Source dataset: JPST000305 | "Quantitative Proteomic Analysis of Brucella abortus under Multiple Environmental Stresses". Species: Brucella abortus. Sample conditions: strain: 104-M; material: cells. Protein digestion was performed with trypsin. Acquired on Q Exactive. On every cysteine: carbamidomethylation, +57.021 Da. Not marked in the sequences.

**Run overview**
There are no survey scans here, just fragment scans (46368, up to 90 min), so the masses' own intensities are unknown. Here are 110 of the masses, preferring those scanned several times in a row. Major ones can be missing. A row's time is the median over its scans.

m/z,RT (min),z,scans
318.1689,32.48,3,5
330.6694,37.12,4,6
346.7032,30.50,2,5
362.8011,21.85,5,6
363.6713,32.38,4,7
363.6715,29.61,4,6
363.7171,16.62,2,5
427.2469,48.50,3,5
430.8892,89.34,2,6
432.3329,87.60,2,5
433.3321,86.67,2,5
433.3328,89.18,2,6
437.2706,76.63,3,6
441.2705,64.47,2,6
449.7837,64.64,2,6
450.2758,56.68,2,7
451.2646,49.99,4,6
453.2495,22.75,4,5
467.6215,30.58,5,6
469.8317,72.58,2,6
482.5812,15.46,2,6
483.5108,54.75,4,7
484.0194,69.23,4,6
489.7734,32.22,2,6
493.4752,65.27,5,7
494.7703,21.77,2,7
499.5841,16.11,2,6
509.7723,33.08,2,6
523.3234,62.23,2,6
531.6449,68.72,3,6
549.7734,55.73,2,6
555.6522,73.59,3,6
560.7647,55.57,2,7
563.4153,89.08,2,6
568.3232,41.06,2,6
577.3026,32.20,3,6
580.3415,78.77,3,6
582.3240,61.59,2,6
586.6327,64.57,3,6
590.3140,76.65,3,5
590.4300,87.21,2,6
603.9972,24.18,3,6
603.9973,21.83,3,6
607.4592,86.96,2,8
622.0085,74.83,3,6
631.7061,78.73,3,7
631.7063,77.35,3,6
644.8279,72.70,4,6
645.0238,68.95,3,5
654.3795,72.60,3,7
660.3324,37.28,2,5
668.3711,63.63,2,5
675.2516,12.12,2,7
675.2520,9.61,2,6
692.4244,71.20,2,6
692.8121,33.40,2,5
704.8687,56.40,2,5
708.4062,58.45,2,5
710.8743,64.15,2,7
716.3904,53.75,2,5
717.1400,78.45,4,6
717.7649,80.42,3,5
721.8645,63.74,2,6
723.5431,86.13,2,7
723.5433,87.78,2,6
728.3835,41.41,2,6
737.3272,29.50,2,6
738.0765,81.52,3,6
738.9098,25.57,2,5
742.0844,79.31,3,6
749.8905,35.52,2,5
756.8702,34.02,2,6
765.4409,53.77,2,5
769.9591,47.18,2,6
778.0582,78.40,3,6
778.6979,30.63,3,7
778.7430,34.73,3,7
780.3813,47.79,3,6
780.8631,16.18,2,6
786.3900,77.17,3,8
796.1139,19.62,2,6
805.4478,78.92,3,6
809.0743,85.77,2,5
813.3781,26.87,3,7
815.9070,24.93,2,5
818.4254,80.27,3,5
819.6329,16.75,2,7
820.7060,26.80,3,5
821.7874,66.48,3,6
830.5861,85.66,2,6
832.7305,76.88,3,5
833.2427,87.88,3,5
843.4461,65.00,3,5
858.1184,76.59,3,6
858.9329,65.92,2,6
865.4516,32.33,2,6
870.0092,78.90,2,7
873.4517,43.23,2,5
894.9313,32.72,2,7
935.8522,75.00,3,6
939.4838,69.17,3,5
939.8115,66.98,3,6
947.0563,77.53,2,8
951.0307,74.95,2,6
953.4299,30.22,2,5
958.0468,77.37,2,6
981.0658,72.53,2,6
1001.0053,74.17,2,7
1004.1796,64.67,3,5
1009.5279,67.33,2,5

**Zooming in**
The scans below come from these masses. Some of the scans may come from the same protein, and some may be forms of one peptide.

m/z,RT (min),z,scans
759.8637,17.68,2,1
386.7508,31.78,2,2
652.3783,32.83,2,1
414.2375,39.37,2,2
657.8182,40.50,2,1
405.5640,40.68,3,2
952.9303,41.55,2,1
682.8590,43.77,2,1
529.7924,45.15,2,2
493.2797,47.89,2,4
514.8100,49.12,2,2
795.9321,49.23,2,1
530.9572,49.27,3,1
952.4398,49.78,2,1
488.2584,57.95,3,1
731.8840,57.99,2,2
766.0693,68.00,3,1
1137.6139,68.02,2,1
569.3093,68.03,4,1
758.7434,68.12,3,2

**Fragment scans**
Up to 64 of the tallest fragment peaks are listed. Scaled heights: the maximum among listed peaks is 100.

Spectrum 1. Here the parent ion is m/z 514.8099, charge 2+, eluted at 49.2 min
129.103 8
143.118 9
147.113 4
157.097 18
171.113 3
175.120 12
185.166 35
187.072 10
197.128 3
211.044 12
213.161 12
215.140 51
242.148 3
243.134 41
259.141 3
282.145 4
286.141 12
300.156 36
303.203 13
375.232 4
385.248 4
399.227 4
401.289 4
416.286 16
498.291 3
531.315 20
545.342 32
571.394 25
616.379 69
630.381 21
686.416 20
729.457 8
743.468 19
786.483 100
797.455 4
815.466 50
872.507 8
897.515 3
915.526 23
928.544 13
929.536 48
Ranking:
- LEGIAGIVTR (secure)
Source protein: Oxidoreductase, short chain dehydrogenase/reductase family (BruAb1_0238, Q57FD9)
Annotation: 143.118 = internal GI-28, 171.113 = internal GI, 175.120 = y1, 185.166 = internal IV-28, 187.072 = internal EG, 213.161 = internal IV, 215.140 = a2, 242.148 = internal GIA, 243.134 = b2, 259.141 = y2-17, 282.145 = b3-18, 300.156 = b3, 375.232 = y3, 545.342 = y5, 616.379 = y6, 729.457 = y7, 786.483 = y8, 897.515 = y9-18, 915.526 = y9

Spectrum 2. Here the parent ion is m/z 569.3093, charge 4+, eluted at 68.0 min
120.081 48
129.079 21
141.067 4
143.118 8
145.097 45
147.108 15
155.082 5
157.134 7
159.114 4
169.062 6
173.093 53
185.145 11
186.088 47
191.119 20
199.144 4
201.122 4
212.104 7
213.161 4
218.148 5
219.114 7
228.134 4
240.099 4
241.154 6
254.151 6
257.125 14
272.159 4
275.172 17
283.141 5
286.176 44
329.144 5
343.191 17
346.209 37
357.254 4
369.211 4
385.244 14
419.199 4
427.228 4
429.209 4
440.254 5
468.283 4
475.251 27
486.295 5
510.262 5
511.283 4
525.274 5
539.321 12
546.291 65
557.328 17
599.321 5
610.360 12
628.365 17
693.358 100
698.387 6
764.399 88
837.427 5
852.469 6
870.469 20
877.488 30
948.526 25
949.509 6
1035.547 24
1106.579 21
Ranking:
- TALVTAAGQGIGQASALAFAEAGAK (secure)
Source protein: Oxidoreductase, short chain dehydrogenase/reductase family (BruAb1_0238, Q57FD9)
Annotation: 120.081 = F immonium, 145.097 = a2, 155.082 = b2-18, 173.093 = b2, 186.088 = internal GQ, 191.119 = internal AF-28, 201.122 = y2-17, 213.161 = internal LV, 218.148 = y2, 219.114 = internal AF, 228.134 = internal GIG, 254.151 = internal VTA-18, 257.125 = internal AGQ, 272.159 = internal VTA, 275.172 = y3, 286.176 = b3, 329.144 = internal AEAG, 346.209 = y4, 385.244 = b4, 468.283 = b5-18, 475.251 = y5, 486.295 = b5, 539.321 = b6-18, 546.291 = y6, 557.328 = b6, 610.360 = b7-18, 628.365 = b7, 693.358 = y7, 764.399 = y8, 852.469 = b10-18, 870.469 = b10, 877.488 = y9, 948.526 = y10, 1035.547 = y11, 1106.579 = y12

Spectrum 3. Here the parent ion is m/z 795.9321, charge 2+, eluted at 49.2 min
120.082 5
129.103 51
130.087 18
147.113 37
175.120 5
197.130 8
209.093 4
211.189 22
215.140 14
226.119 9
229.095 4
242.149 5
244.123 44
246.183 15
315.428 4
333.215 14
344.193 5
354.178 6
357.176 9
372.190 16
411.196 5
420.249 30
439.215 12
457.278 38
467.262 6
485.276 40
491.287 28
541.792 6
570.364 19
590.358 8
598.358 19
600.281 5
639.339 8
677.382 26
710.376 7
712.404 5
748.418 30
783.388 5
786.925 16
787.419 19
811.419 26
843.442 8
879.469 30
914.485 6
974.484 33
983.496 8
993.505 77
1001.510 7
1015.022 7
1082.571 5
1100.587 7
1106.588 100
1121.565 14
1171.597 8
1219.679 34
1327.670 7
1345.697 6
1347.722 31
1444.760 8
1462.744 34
Ranking:
- KDGAIINMASVASSVK (secure)
Source protein: Oxidoreductase, short chain dehydrogenase/reductase family (BruAb1_0238, Q57FD9)
Annotation: 129.103 = y1-18, 130.087 = y1-17, 147.113 = y1, 226.119 = b2-18, 246.183 = y2, 333.215 = y3, 344.193 = a4, 354.178 = b4-18, 372.190 = b4, 420.249 = y4, 457.278 = a5, 467.262 = b5-18, 485.276 = b5, 491.287 = y5, 541.792 = b11-18^2, 570.364 = a6, 590.358 = y6, 598.358 = b6, 677.382 = y7, 712.404 = b7, 748.418 = y8, 786.925 = precursor-18^2, 787.419 = precursor-17^2, 843.442 = b8, 879.469 = y9, 914.485 = b9, 983.496 = b10-18, 993.505 = y10, 1001.510 = b10, 1082.571 = b11-18, 1100.587 = b11, 1106.588 = y11, 1171.597 = b12, 1219.679 = y12, 1327.670 = b14-18, 1345.697 = b14, 1347.722 = y14, 1444.760 = b15, 1462.744 = y15
Apparently also in the isolation window: EINNFYTATVYEK, 2+, precursor 796.39. Ions: 357.176 = b3, 639.339 = y5, 710.376 = y6, 811.419 = y7, 974.484 = y8, 1121.565 = y9

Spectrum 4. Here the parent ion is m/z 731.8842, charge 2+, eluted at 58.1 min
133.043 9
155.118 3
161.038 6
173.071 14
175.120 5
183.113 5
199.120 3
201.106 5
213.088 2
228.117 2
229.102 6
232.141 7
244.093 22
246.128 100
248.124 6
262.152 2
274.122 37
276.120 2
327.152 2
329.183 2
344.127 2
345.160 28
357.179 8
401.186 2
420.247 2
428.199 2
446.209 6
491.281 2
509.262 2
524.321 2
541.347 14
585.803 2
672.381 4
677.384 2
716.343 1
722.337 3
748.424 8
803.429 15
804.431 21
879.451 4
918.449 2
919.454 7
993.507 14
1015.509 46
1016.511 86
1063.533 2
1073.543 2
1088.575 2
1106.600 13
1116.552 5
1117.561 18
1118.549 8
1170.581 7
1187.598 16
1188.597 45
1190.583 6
Compared with scan 3, this peptide measures about 128.10 Da lighter. The peaks in common include that scan's y4, y5, y7, y8, y9, y10 and y11. Moved by the same mass: scan 3's b4 to 244.093 (b3 here), b5 to 357.179 (b4 here).
Ranking:
- DGAIINMASVASSVK (probable)
Source protein: Oxidoreductase, short chain dehydrogenase/reductase family (BruAb1_0238, Q57FD9)
Annotation: 244.093 = b3, 329.183 = a4, 357.179 = b4, 420.247 = y4, 491.281 = y5, 677.384 = y7, 748.424 = y8, 879.451 = y9, 993.507 = y10, 1088.575 = y11-18, 1106.600 = y11
Apparently also in the isolation window: CIATPDMMPLVGR, 2+, precursor 730.86. Ions: 175.120 = y1, 232.141 = y2, 274.122 = b2, 345.160 = b3, 446.209 = b4, 541.347 = y5, 803.429 = y7, 1015.509 = y9, 1116.552 = y10, 1187.598 = y11

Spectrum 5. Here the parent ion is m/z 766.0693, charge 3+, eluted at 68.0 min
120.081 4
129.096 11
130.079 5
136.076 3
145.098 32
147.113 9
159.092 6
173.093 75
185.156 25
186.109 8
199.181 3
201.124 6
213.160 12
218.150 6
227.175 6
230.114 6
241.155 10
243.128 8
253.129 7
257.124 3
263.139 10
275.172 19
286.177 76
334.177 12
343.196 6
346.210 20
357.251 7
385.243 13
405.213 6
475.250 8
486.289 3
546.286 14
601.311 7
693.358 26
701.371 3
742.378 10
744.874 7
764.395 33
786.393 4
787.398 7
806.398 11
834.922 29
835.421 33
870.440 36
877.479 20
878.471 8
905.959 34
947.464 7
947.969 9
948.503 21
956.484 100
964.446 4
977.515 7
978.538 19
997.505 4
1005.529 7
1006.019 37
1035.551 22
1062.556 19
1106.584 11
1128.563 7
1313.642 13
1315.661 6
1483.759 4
Ranking: not identified

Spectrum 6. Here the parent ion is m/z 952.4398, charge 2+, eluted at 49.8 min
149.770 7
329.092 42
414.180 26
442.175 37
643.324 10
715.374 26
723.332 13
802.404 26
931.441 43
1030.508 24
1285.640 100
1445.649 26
Ranking:
- CNAICPGTVESPSLQDR (probable)
Source protein: Oxidoreductase, short chain dehydrogenase/reductase family (BruAb1_0238, Q57FD9)
Annotation: 329.092 = b3-17, 442.175 = b4-17, 643.324 = y12^2, 715.374 = y6, 723.332 = y13^2, 802.404 = y7, 931.441 = y8, 1030.508 = y9, 1285.640 = y12, 1445.649 = y13

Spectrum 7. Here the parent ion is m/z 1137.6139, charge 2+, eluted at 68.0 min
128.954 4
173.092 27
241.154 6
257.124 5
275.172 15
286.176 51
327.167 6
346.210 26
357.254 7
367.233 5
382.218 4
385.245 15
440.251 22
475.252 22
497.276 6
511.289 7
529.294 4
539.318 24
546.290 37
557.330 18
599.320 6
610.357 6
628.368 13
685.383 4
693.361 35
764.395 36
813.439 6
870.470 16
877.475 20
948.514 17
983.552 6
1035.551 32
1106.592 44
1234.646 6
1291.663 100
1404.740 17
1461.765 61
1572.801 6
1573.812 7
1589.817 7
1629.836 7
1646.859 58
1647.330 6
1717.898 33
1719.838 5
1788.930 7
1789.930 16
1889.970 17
Same neutral mass as scan 2, at another charge and at about the same time. The peaks in common include scan 2's y5, y6, y7, y8, y9, y10, y11 and y12.
Ranking:
- TALVTAAGQGIGQASALAFAEAGAK (secure)
Source protein: Oxidoreductase, short chain dehydrogenase/reductase family (BruAb1_0238, Q57FD9)
Annotation: 173.092 = b2, 257.124 = internal AGQ, 275.172 = y3, 286.176 = b3, 346.210 = y4, 367.233 = b4-18, 385.245 = b4, 475.252 = y5, 539.318 = b6-18, 546.290 = y6, 557.330 = b6, 610.357 = b7-18, 628.368 = b7, 685.383 = b8, 693.361 = y7, 764.395 = y8, 813.439 = b9, 870.470 = b10, 877.475 = y9, 948.514 = y10, 983.552 = b11, 1035.551 = y11, 1106.592 = y12, 1234.646 = y13, 1291.663 = y14, 1404.740 = y15, 1461.765 = y16, 1572.801 = y17-17, 1573.812 = y17-17 M+1, 1589.817 = y17, 1629.836 = y18-17, 1646.859 = y18, 1717.898 = y19, 1788.930 = y20, 1889.970 = y21

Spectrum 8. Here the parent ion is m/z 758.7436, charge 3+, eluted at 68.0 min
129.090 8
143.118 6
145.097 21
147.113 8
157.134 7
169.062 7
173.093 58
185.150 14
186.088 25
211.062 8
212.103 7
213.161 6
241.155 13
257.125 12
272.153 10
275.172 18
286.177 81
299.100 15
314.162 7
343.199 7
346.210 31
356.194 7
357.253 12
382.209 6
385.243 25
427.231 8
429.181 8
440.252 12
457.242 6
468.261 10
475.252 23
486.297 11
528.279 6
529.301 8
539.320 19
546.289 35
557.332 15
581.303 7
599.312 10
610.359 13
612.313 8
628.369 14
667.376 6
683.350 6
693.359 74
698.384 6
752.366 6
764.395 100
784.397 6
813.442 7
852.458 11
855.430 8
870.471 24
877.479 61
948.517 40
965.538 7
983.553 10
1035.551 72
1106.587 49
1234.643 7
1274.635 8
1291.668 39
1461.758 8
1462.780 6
The same neutral mass as scan 2, at another charge and at about the same time. Shared peaks include that scan's y5, y6, y7, y8, y9, y10, y11 and y12.
Ranking:
- TALVTAAGQGIGQASALAFAEAGAK (secure)
Source protein: Oxidoreductase, short chain dehydrogenase/reductase family (BruAb1_0238, Q57FD9)
Annotation: 145.097 = a2, 147.113 = y1, 173.093 = b2, 186.088 = internal GQ, 213.161 = internal LV, 257.125 = internal AGQ, 275.172 = y3, 286.177 = b3, 343.199 = internal VTAA, 346.210 = y4, 356.194 = internal GQGI, 357.253 = a4, 385.243 = b4, 457.242 = y5-18, 475.252 = y5, 486.297 = b5, 528.279 = y6-18, 539.320 = b6-18, 546.289 = y6, 557.332 = b6, 610.359 = b7-18, 628.369 = b7, 667.376 = b8-18, 693.359 = y7, 764.395 = y8, 813.442 = b9, 852.458 = b10-18, 870.471 = b10, 877.479 = y9, 948.517 = y10, 965.538 = b11-18, 983.553 = b11, 1035.551 = y11, 1106.587 = y12, 1234.643 = y13, 1274.635 = y14-17, 1291.668 = y14

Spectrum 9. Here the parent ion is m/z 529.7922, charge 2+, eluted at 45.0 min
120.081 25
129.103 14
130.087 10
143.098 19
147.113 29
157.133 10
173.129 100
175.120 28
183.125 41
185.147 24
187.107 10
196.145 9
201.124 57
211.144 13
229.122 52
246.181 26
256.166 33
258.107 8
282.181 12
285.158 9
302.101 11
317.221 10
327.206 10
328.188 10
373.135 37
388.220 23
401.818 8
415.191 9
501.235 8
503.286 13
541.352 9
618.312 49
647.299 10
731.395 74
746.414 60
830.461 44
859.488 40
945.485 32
Ranking:
- LDVLDDAAVK (secure)
Source protein: Oxidoreductase, short chain dehydrogenase/reductase family (BruAb1_0238, Q57FD9)
Annotation: 129.103 = y1-18, 130.087 = y1-17, 147.113 = y1, 201.124 = a2, 229.122 = b2, 246.181 = y2, 302.101 = internal DDA, 317.221 = y3, 328.188 = b3, 373.135 = internal DDAA, 503.286 = y5, 618.312 = y6, 731.395 = y7, 830.461 = y8, 945.485 = y9

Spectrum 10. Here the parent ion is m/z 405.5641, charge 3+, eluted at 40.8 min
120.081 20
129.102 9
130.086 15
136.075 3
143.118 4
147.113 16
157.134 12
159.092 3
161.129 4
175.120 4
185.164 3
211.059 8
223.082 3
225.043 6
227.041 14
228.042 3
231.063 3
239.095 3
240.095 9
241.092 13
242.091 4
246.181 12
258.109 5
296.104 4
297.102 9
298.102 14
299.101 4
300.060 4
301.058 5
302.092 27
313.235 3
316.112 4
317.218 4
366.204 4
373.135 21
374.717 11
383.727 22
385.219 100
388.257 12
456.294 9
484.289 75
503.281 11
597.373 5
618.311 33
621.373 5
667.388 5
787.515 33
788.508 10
Against scan 9, the neutral mass is about 156.10 Da heavier. Recurring here: that scan's y1, y2, y3, y5 and y6. Moved by the same mass: scan 9's b2 to 385.219 (b3 here), b3 to 484.289 (b4 here).
Ranking:
- RLDVLDDAAVK (secure)
Source protein: Oxidoreductase, short chain dehydrogenase/reductase family (BruAb1_0238, Q57FD9)
Annotation: 129.102 = y1-18, 130.086 = y1-17, 147.113 = y1, 231.063 = internal DD, 246.181 = y2, 258.109 = internal DAA, 317.218 = y3, 366.204 = y7^2, 373.135 = internal DDAA, 385.219 = b3, 388.257 = y4, 456.294 = a4, 484.289 = b4, 503.281 = y5, 597.373 = b5, 618.311 = y6

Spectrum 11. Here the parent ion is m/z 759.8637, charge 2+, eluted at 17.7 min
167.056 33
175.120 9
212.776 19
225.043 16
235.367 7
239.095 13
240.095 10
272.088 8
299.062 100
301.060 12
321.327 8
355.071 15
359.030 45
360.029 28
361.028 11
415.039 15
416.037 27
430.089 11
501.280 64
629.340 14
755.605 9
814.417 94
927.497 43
Ranking:
- SSDSSQLGQQPASAR (probable)
Source protein: HlyD family secretion protein (BruAb1_1658, Q57BK7)
Annotation: 175.120 = y1, 272.088 = b3-18, 501.280 = y5, 629.340 = y6, 814.417 = y8, 927.497 = y9

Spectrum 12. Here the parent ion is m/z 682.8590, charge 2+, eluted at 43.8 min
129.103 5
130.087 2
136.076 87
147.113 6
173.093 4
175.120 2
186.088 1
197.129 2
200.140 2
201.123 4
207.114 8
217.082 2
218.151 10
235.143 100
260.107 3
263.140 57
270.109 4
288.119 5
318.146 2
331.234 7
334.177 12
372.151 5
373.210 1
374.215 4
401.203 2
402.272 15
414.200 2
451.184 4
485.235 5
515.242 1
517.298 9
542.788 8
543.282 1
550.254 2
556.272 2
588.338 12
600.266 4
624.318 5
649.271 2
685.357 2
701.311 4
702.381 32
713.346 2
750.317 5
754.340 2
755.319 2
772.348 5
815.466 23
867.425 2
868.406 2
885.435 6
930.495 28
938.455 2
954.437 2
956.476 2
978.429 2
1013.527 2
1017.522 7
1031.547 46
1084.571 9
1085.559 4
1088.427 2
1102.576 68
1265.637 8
Ranking:
- VYATDINADALAK (secure)
Source protein: Oxidoreductase, short chain dehydrogenase/reductase family (BruAb1_0238, Q57FD9)
Annotation: 129.103 = y1-18, 130.087 = y1-17, 136.076 = Y immonium, 147.113 = y1, 173.093 = internal AT, 186.088 = internal NA, 200.140 = y2-18, 201.123 = y2-17, 217.082 = internal TD, 218.151 = y2, 235.143 = a2, 263.140 = b2, 270.109 = internal ATD-18, 288.119 = internal ATD, 331.234 = y3, 334.177 = b3, 372.151 = internal NADA, 401.203 = internal ATDI, 402.272 = y4, 414.200 = internal DINA, 451.184 = internal YATD, 517.298 = y5, 542.788 = y11-18^2, 543.282 = y11-17^2, 550.254 = b5, 588.338 = y6, 624.318 = y12-18^2, 685.357 = y7-17, 702.381 = y7, 815.466 = y8, 930.495 = y9, 1013.527 = y10-18, 1031.547 = y10, 1084.571 = y11-18, 1085.559 = y11-17, 1102.576 = y11, 1265.637 = y12

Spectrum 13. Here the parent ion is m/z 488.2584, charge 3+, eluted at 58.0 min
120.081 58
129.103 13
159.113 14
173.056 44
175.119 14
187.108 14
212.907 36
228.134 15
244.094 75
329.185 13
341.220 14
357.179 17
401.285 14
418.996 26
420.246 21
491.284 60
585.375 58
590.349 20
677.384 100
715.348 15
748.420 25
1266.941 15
The same neutral mass as scan 4, in a different charge state and at about the same time. Recurring here: that scan's b3, b4, y4, y5, y7 and y8.
Ranking:
- DGAIINMASVASSVK (secure)
Source protein: Oxidoreductase, short chain dehydrogenase/reductase family (BruAb1_0238, Q57FD9)
Annotation: 129.103 = y1-18, 159.113 = internal SV-28, 173.056 = b2, 187.108 = internal SV, 228.134 = internal IN, 244.094 = b3, 329.185 = a4, 341.220 = internal IIN, 357.179 = b4, 420.246 = y4, 491.284 = y5, 590.349 = y6, 677.384 = y7, 715.348 = b7, 748.420 = y8

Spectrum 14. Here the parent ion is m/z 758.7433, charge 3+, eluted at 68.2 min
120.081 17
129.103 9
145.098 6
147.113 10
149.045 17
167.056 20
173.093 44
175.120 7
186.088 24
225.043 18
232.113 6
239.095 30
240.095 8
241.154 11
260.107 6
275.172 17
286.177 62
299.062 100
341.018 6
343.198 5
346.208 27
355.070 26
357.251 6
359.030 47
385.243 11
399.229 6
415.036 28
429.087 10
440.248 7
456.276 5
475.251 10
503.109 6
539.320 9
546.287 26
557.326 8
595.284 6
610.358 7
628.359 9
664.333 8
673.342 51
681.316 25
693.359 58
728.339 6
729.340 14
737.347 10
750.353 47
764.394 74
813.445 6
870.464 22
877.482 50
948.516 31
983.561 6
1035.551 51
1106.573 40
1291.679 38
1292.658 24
Same neutral mass as scan 2, in a different charge state and at about the same time. The peaks in common include that scan's y5, y6, y7, y8, y9, y10, y11 and y12.
Ranking:
- TALVTAAGQGIGQASALAFAEAGAK (secure)
Source protein: Oxidoreductase, short chain dehydrogenase/reductase family (BruAb1_0238, Q57FD9)
Annotation: 120.081 = F immonium, 129.103 = y1-18, 145.098 = a2, 147.113 = y1, 173.093 = b2, 186.088 = internal GQ, 275.172 = y3, 286.177 = b3, 343.198 = internal VTAA, 346.208 = y4, 357.251 = a4, 385.243 = b4, 475.251 = y5, 539.320 = b6-18, 546.287 = y6, 557.326 = b6, 610.358 = b7-18, 628.359 = b7, 693.359 = y7, 764.394 = y8, 813.445 = b9, 870.464 = b10, 877.482 = y9, 948.516 = y10, 983.561 = b11, 1035.551 = y11, 1106.573 = y12, 1291.679 = y14

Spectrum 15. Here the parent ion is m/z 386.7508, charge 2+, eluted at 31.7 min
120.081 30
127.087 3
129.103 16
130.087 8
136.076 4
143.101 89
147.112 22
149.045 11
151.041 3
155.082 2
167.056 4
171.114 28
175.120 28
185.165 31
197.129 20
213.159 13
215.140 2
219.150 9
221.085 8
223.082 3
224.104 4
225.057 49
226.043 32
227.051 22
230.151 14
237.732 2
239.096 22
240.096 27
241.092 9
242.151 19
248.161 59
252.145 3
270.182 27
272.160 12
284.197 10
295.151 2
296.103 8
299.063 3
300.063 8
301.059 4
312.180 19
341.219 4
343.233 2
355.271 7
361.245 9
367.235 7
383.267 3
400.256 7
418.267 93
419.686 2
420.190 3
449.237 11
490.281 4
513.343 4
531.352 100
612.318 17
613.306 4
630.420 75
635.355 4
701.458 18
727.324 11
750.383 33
Ranking:
- AAVIGLTK (secure)
Source protein: Oxidoreductase, short chain dehydrogenase/reductase family (BruAb1_0238, Q57FD9)
Annotation: 129.103 = y1-18, 130.087 = y1-17, 147.112 = y1, 230.151 = y2-18, 242.151 = b3, 248.161 = y2, 270.182 = internal VIG, 272.160 = internal GLT, 284.197 = internal AVI, 341.219 = internal AVIG, 343.233 = y3-18, 361.245 = y3, 383.267 = internal VIGL, 400.256 = y4-18, 418.267 = y4, 513.343 = y5-18, 531.352 = y5, 630.420 = y6, 701.458 = y7

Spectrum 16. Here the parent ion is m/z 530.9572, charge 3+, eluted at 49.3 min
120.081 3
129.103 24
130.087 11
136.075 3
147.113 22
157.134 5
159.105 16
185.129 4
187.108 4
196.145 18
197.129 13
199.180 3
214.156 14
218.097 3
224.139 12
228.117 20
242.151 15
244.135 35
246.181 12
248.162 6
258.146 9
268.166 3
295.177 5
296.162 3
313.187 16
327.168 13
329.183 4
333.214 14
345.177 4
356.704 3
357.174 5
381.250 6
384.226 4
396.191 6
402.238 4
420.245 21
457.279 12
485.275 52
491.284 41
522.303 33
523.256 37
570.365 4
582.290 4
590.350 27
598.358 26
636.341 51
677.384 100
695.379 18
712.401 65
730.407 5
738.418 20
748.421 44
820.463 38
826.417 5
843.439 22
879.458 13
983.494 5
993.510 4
Same neutral mass as scan 3, in a different charge state and at about the same time. Shared peaks include that scan's y3, y4, y5, y6, y7, y8, y9 and y10.
Ranking:
- KDGAIINMASVASSVK (secure)
Source protein: Oxidoreductase, short chain dehydrogenase/reductase family (BruAb1_0238, Q57FD9)
Annotation: 129.103 = y1-18, 130.087 = y1-17, 147.113 = y1, 157.134 = internal AI-28, 185.129 = internal AI, 187.108 = internal SV, 246.181 = y2, 258.146 = internal ASV, 329.183 = internal ASVA, 333.214 = y3, 345.177 = internal SVAS, 356.704 = b7^2, 357.174 = internal DGAI, 402.238 = y4-18, 420.245 = y4, 457.279 = a5, 485.275 = b5, 491.284 = y5, 570.365 = a6, 590.350 = y6, 598.358 = b6, 677.384 = y7, 695.379 = b7-17, 712.401 = b7, 730.407 = y8-18, 748.421 = y8, 826.417 = b8-17, 843.439 = b8, 879.458 = y9, 983.494 = b10-18, 993.510 = y10
Apparently also in the isolation window: QLAIIGSMTK, 2+, precursor 531.31. Ions: 242.151 = b2, 248.162 = y2, 313.187 = b3, 523.256 = y5, 636.341 = y6, 820.463 = y8

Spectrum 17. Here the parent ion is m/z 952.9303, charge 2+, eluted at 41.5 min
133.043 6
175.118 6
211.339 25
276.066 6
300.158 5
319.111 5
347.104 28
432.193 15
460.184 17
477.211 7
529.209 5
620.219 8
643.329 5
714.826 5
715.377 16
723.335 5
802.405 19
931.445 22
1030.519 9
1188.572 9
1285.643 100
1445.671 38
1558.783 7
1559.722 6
Against scan 6, the neutral mass is about 0.98 Da heavier. The peaks in common include scan 6's y6, y7, y8, y9, y12, y12^2, y13 and y13^2.
Ranking:
- CN[Deamidated]AICPGTVESPSLQDR (secure)
Source protein: Oxidoreductase, short chain dehydrogenase/reductase family (BruAb1_0238, Q57FD9)
Annotation: 133.043 = a1, 175.118 = y1, 276.066 = b2, 300.158 = internal N[Deamidated]AI, 319.111 = a3, 347.104 = b3, 432.193 = a4, 460.184 = b4, 620.219 = b5, 643.329 = y12^2, 714.826 = y13-17^2, 715.377 = y6, 723.335 = y13^2, 802.405 = y7, 931.445 = y8, 1030.519 = y9, 1188.572 = y11, 1285.643 = y12, 1445.671 = y13, 1558.783 = y14

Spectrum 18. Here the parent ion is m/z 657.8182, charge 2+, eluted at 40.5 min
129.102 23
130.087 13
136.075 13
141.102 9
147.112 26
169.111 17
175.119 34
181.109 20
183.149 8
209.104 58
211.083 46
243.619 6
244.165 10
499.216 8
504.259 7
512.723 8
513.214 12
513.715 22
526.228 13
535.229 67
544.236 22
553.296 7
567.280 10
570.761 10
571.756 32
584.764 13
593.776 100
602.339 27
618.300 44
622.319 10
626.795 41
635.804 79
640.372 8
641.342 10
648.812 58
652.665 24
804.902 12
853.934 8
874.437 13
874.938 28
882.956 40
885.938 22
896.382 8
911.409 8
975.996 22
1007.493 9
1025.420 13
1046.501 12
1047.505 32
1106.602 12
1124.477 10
Ranking: none found

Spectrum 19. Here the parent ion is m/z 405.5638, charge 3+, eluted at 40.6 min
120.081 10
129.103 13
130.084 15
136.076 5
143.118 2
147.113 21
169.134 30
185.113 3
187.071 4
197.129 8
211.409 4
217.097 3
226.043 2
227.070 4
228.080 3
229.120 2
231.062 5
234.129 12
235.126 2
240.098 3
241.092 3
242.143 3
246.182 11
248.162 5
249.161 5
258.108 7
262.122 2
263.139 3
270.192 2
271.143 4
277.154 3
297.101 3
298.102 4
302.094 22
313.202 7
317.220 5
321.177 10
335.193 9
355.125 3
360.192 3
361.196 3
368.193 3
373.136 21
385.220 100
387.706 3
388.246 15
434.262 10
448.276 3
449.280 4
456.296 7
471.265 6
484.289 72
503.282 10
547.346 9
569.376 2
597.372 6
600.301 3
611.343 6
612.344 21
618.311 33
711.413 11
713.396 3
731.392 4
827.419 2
Same precursor as scan 10 and at about the same time. Recurring here: scan 10's b3, b4, b5, y1, y2, y3, y5 and y6.
Ranking:
- RLDVLDDAAVK (secure)
Source protein: Oxidoreductase, short chain dehydrogenase/reductase family (BruAb1_0238, Q57FD9)
Annotation: 129.103 = y1-18, 130.084 = y1-17, 147.113 = y1, 187.071 = internal DA, 229.120 = internal LD, 231.062 = internal DD, 246.182 = y2, 258.108 = internal DAA, 270.192 = b2, 317.220 = y3, 368.193 = b3-17, 373.136 = internal DDAA, 385.220 = b3, 456.296 = a4, 484.289 = b4, 503.282 = y5, 569.376 = a5, 597.372 = b5, 600.301 = y6-18, 618.311 = y6, 731.392 = y7, 827.419 = b7

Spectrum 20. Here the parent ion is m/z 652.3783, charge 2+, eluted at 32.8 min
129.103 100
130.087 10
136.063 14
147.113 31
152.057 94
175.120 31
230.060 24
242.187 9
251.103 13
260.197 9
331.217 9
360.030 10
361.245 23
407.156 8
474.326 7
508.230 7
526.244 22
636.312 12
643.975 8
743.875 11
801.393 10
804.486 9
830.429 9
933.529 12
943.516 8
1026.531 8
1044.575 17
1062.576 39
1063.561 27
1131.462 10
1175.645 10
Ranking: no reliable match

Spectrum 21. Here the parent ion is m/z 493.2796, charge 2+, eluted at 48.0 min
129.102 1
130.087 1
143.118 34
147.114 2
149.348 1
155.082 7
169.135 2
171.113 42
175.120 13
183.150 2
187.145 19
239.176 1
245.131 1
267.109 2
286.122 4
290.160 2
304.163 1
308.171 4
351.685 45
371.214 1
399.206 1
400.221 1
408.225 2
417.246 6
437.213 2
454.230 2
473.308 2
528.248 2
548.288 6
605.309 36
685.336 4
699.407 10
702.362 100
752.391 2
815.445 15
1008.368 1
Ranking:
- AVLPGMLER (secure)
Source protein: Oxidoreductase, short chain dehydrogenase/reductase family (BruAb1_0238, Q57FD9)
Annotation: 143.118 = a2, 155.082 = internal PG, 171.113 = b2, 175.120 = y1, 245.131 = internal ML, 286.122 = internal PGM, 304.163 = y2, 351.685 = y6^2, 399.206 = internal LPGM, 400.221 = y3-17, 408.225 = y7^2, 417.246 = y3, 528.248 = internal PGMLE, 548.288 = y4, 605.309 = y5, 685.336 = y6-17, 702.362 = y6, 815.445 = y7

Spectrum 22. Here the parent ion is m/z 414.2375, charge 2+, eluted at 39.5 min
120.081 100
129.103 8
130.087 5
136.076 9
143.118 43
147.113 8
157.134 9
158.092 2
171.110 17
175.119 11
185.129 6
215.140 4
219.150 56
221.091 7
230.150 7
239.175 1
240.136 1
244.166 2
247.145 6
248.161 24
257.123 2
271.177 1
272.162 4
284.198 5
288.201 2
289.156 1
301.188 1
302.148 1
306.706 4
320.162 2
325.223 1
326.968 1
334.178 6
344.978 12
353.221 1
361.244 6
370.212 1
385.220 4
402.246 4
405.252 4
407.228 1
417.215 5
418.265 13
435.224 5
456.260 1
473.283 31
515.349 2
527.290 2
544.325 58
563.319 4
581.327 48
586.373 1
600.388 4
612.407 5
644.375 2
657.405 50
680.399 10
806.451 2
Ranking:
- FVYGLTK (secure)
Source protein: Oxidoreductase, short chain dehydrogenase/reductase family (BruAb1_0238, Q57FD9)
Annotation: 120.081 = F immonium, 129.103 = y1-18, 130.087 = y1-17, 136.076 = Y immonium, 147.113 = y1, 215.140 = internal LT, 219.150 = a2, 221.091 = internal YG, 230.150 = y2-18, 247.145 = b2, 248.161 = y2, 272.162 = internal GLT, 320.162 = internal VYG, 334.178 = internal YGL, 361.244 = y3, 418.265 = y4, 435.224 = internal YGLT, 563.319 = y5-18, 581.327 = y5, 680.399 = y6
Apparently also in the isolation window: GILAANLR, 2+, precursor 414.26. Ions: 175.119 = y1, 284.198 = b3, 288.201 = y2, 402.246 = y3, 473.283 = y4, 544.325 = y5, 657.405 = y6

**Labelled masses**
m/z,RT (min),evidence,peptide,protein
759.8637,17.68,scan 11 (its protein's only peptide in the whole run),SSDSSQLGQQPASAR,HlyD family secretion protein (Q57BK7) (rests on one peptide)
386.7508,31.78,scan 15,AAVIGLTK,"Oxidoreductase, short chain dehydrogenase/reductase family (Q57FD9)"
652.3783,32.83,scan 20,not assigned,-
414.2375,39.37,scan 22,FVYGLTK,"Oxidoreductase, short chain dehydrogenase/reductase family (Q57FD9)"
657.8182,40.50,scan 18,not assigned,-
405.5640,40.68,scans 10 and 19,RLDVLDDAAVK,"Oxidoreductase, short chain dehydrogenase/reductase family (Q57FD9)"
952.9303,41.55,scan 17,CN[Deamidated]AICPGTVESPSLQDR,"Oxidoreductase, short chain dehydrogenase/reductase family (Q57FD9)"
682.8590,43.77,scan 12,VYATDINADALAK,"Oxidoreductase, short chain dehydrogenase/reductase family (Q57FD9)"
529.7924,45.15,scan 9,LDVLDDAAVK,"Oxidoreductase, short chain dehydrogenase/reductase family (Q57FD9)"
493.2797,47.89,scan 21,AVLPGMLER,"Oxidoreductase, short chain dehydrogenase/reductase family (Q57FD9)"
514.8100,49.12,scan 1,LEGIAGIVTR,"Oxidoreductase, short chain dehydrogenase/reductase family (Q57FD9)"
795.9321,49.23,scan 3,KDGAIINMASVASSVK,"Oxidoreductase, short chain dehydrogenase/reductase family (Q57FD9)"
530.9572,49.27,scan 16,KDGAIINMASVASSVK,"Oxidoreductase, short chain dehydrogenase/reductase family (Q57FD9)"
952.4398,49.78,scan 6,CNAICPGTVESPSLQDR,"Oxidoreductase, short chain dehydrogenase/reductase family (Q57FD9)"
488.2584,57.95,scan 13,DGAIINMASVASSVK,"Oxidoreductase, short chain dehydrogenase/reductase family (Q57FD9)"
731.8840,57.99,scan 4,DGAIINMASVASSVK,"Oxidoreductase, short chain dehydrogenase/reductase family (Q57FD9)"
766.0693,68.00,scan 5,not assigned,-
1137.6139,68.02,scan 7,TALVTAAGQGIGQASALAFAEAGAK,"Oxidoreductase, short chain dehydrogenase/reductase family (Q57FD9)"
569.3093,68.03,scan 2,TALVTAAGQGIGQASALAFAEAGAK,"Oxidoreductase, short chain dehydrogenase/reductase family (Q57FD9)"
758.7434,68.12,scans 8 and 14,TALVTAAGQGIGQASALAFAEAGAK,"Oxidoreductase, short chain dehydrogenase/reductase family (Q57FD9)"

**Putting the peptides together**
- Scans 1, 2, 3, 4, 6, 7, 8, 9, 10, 12, 13, 14, 15, 16, 17, 19, 21 and 22: 11 peptides of Oxidoreductase, short chain dehydrogenase/reductase family (BruAb1_0238, Q57FD9). These scans cover residues 9-67, 116-140, 146-160 and 173-189 of its 244 residues.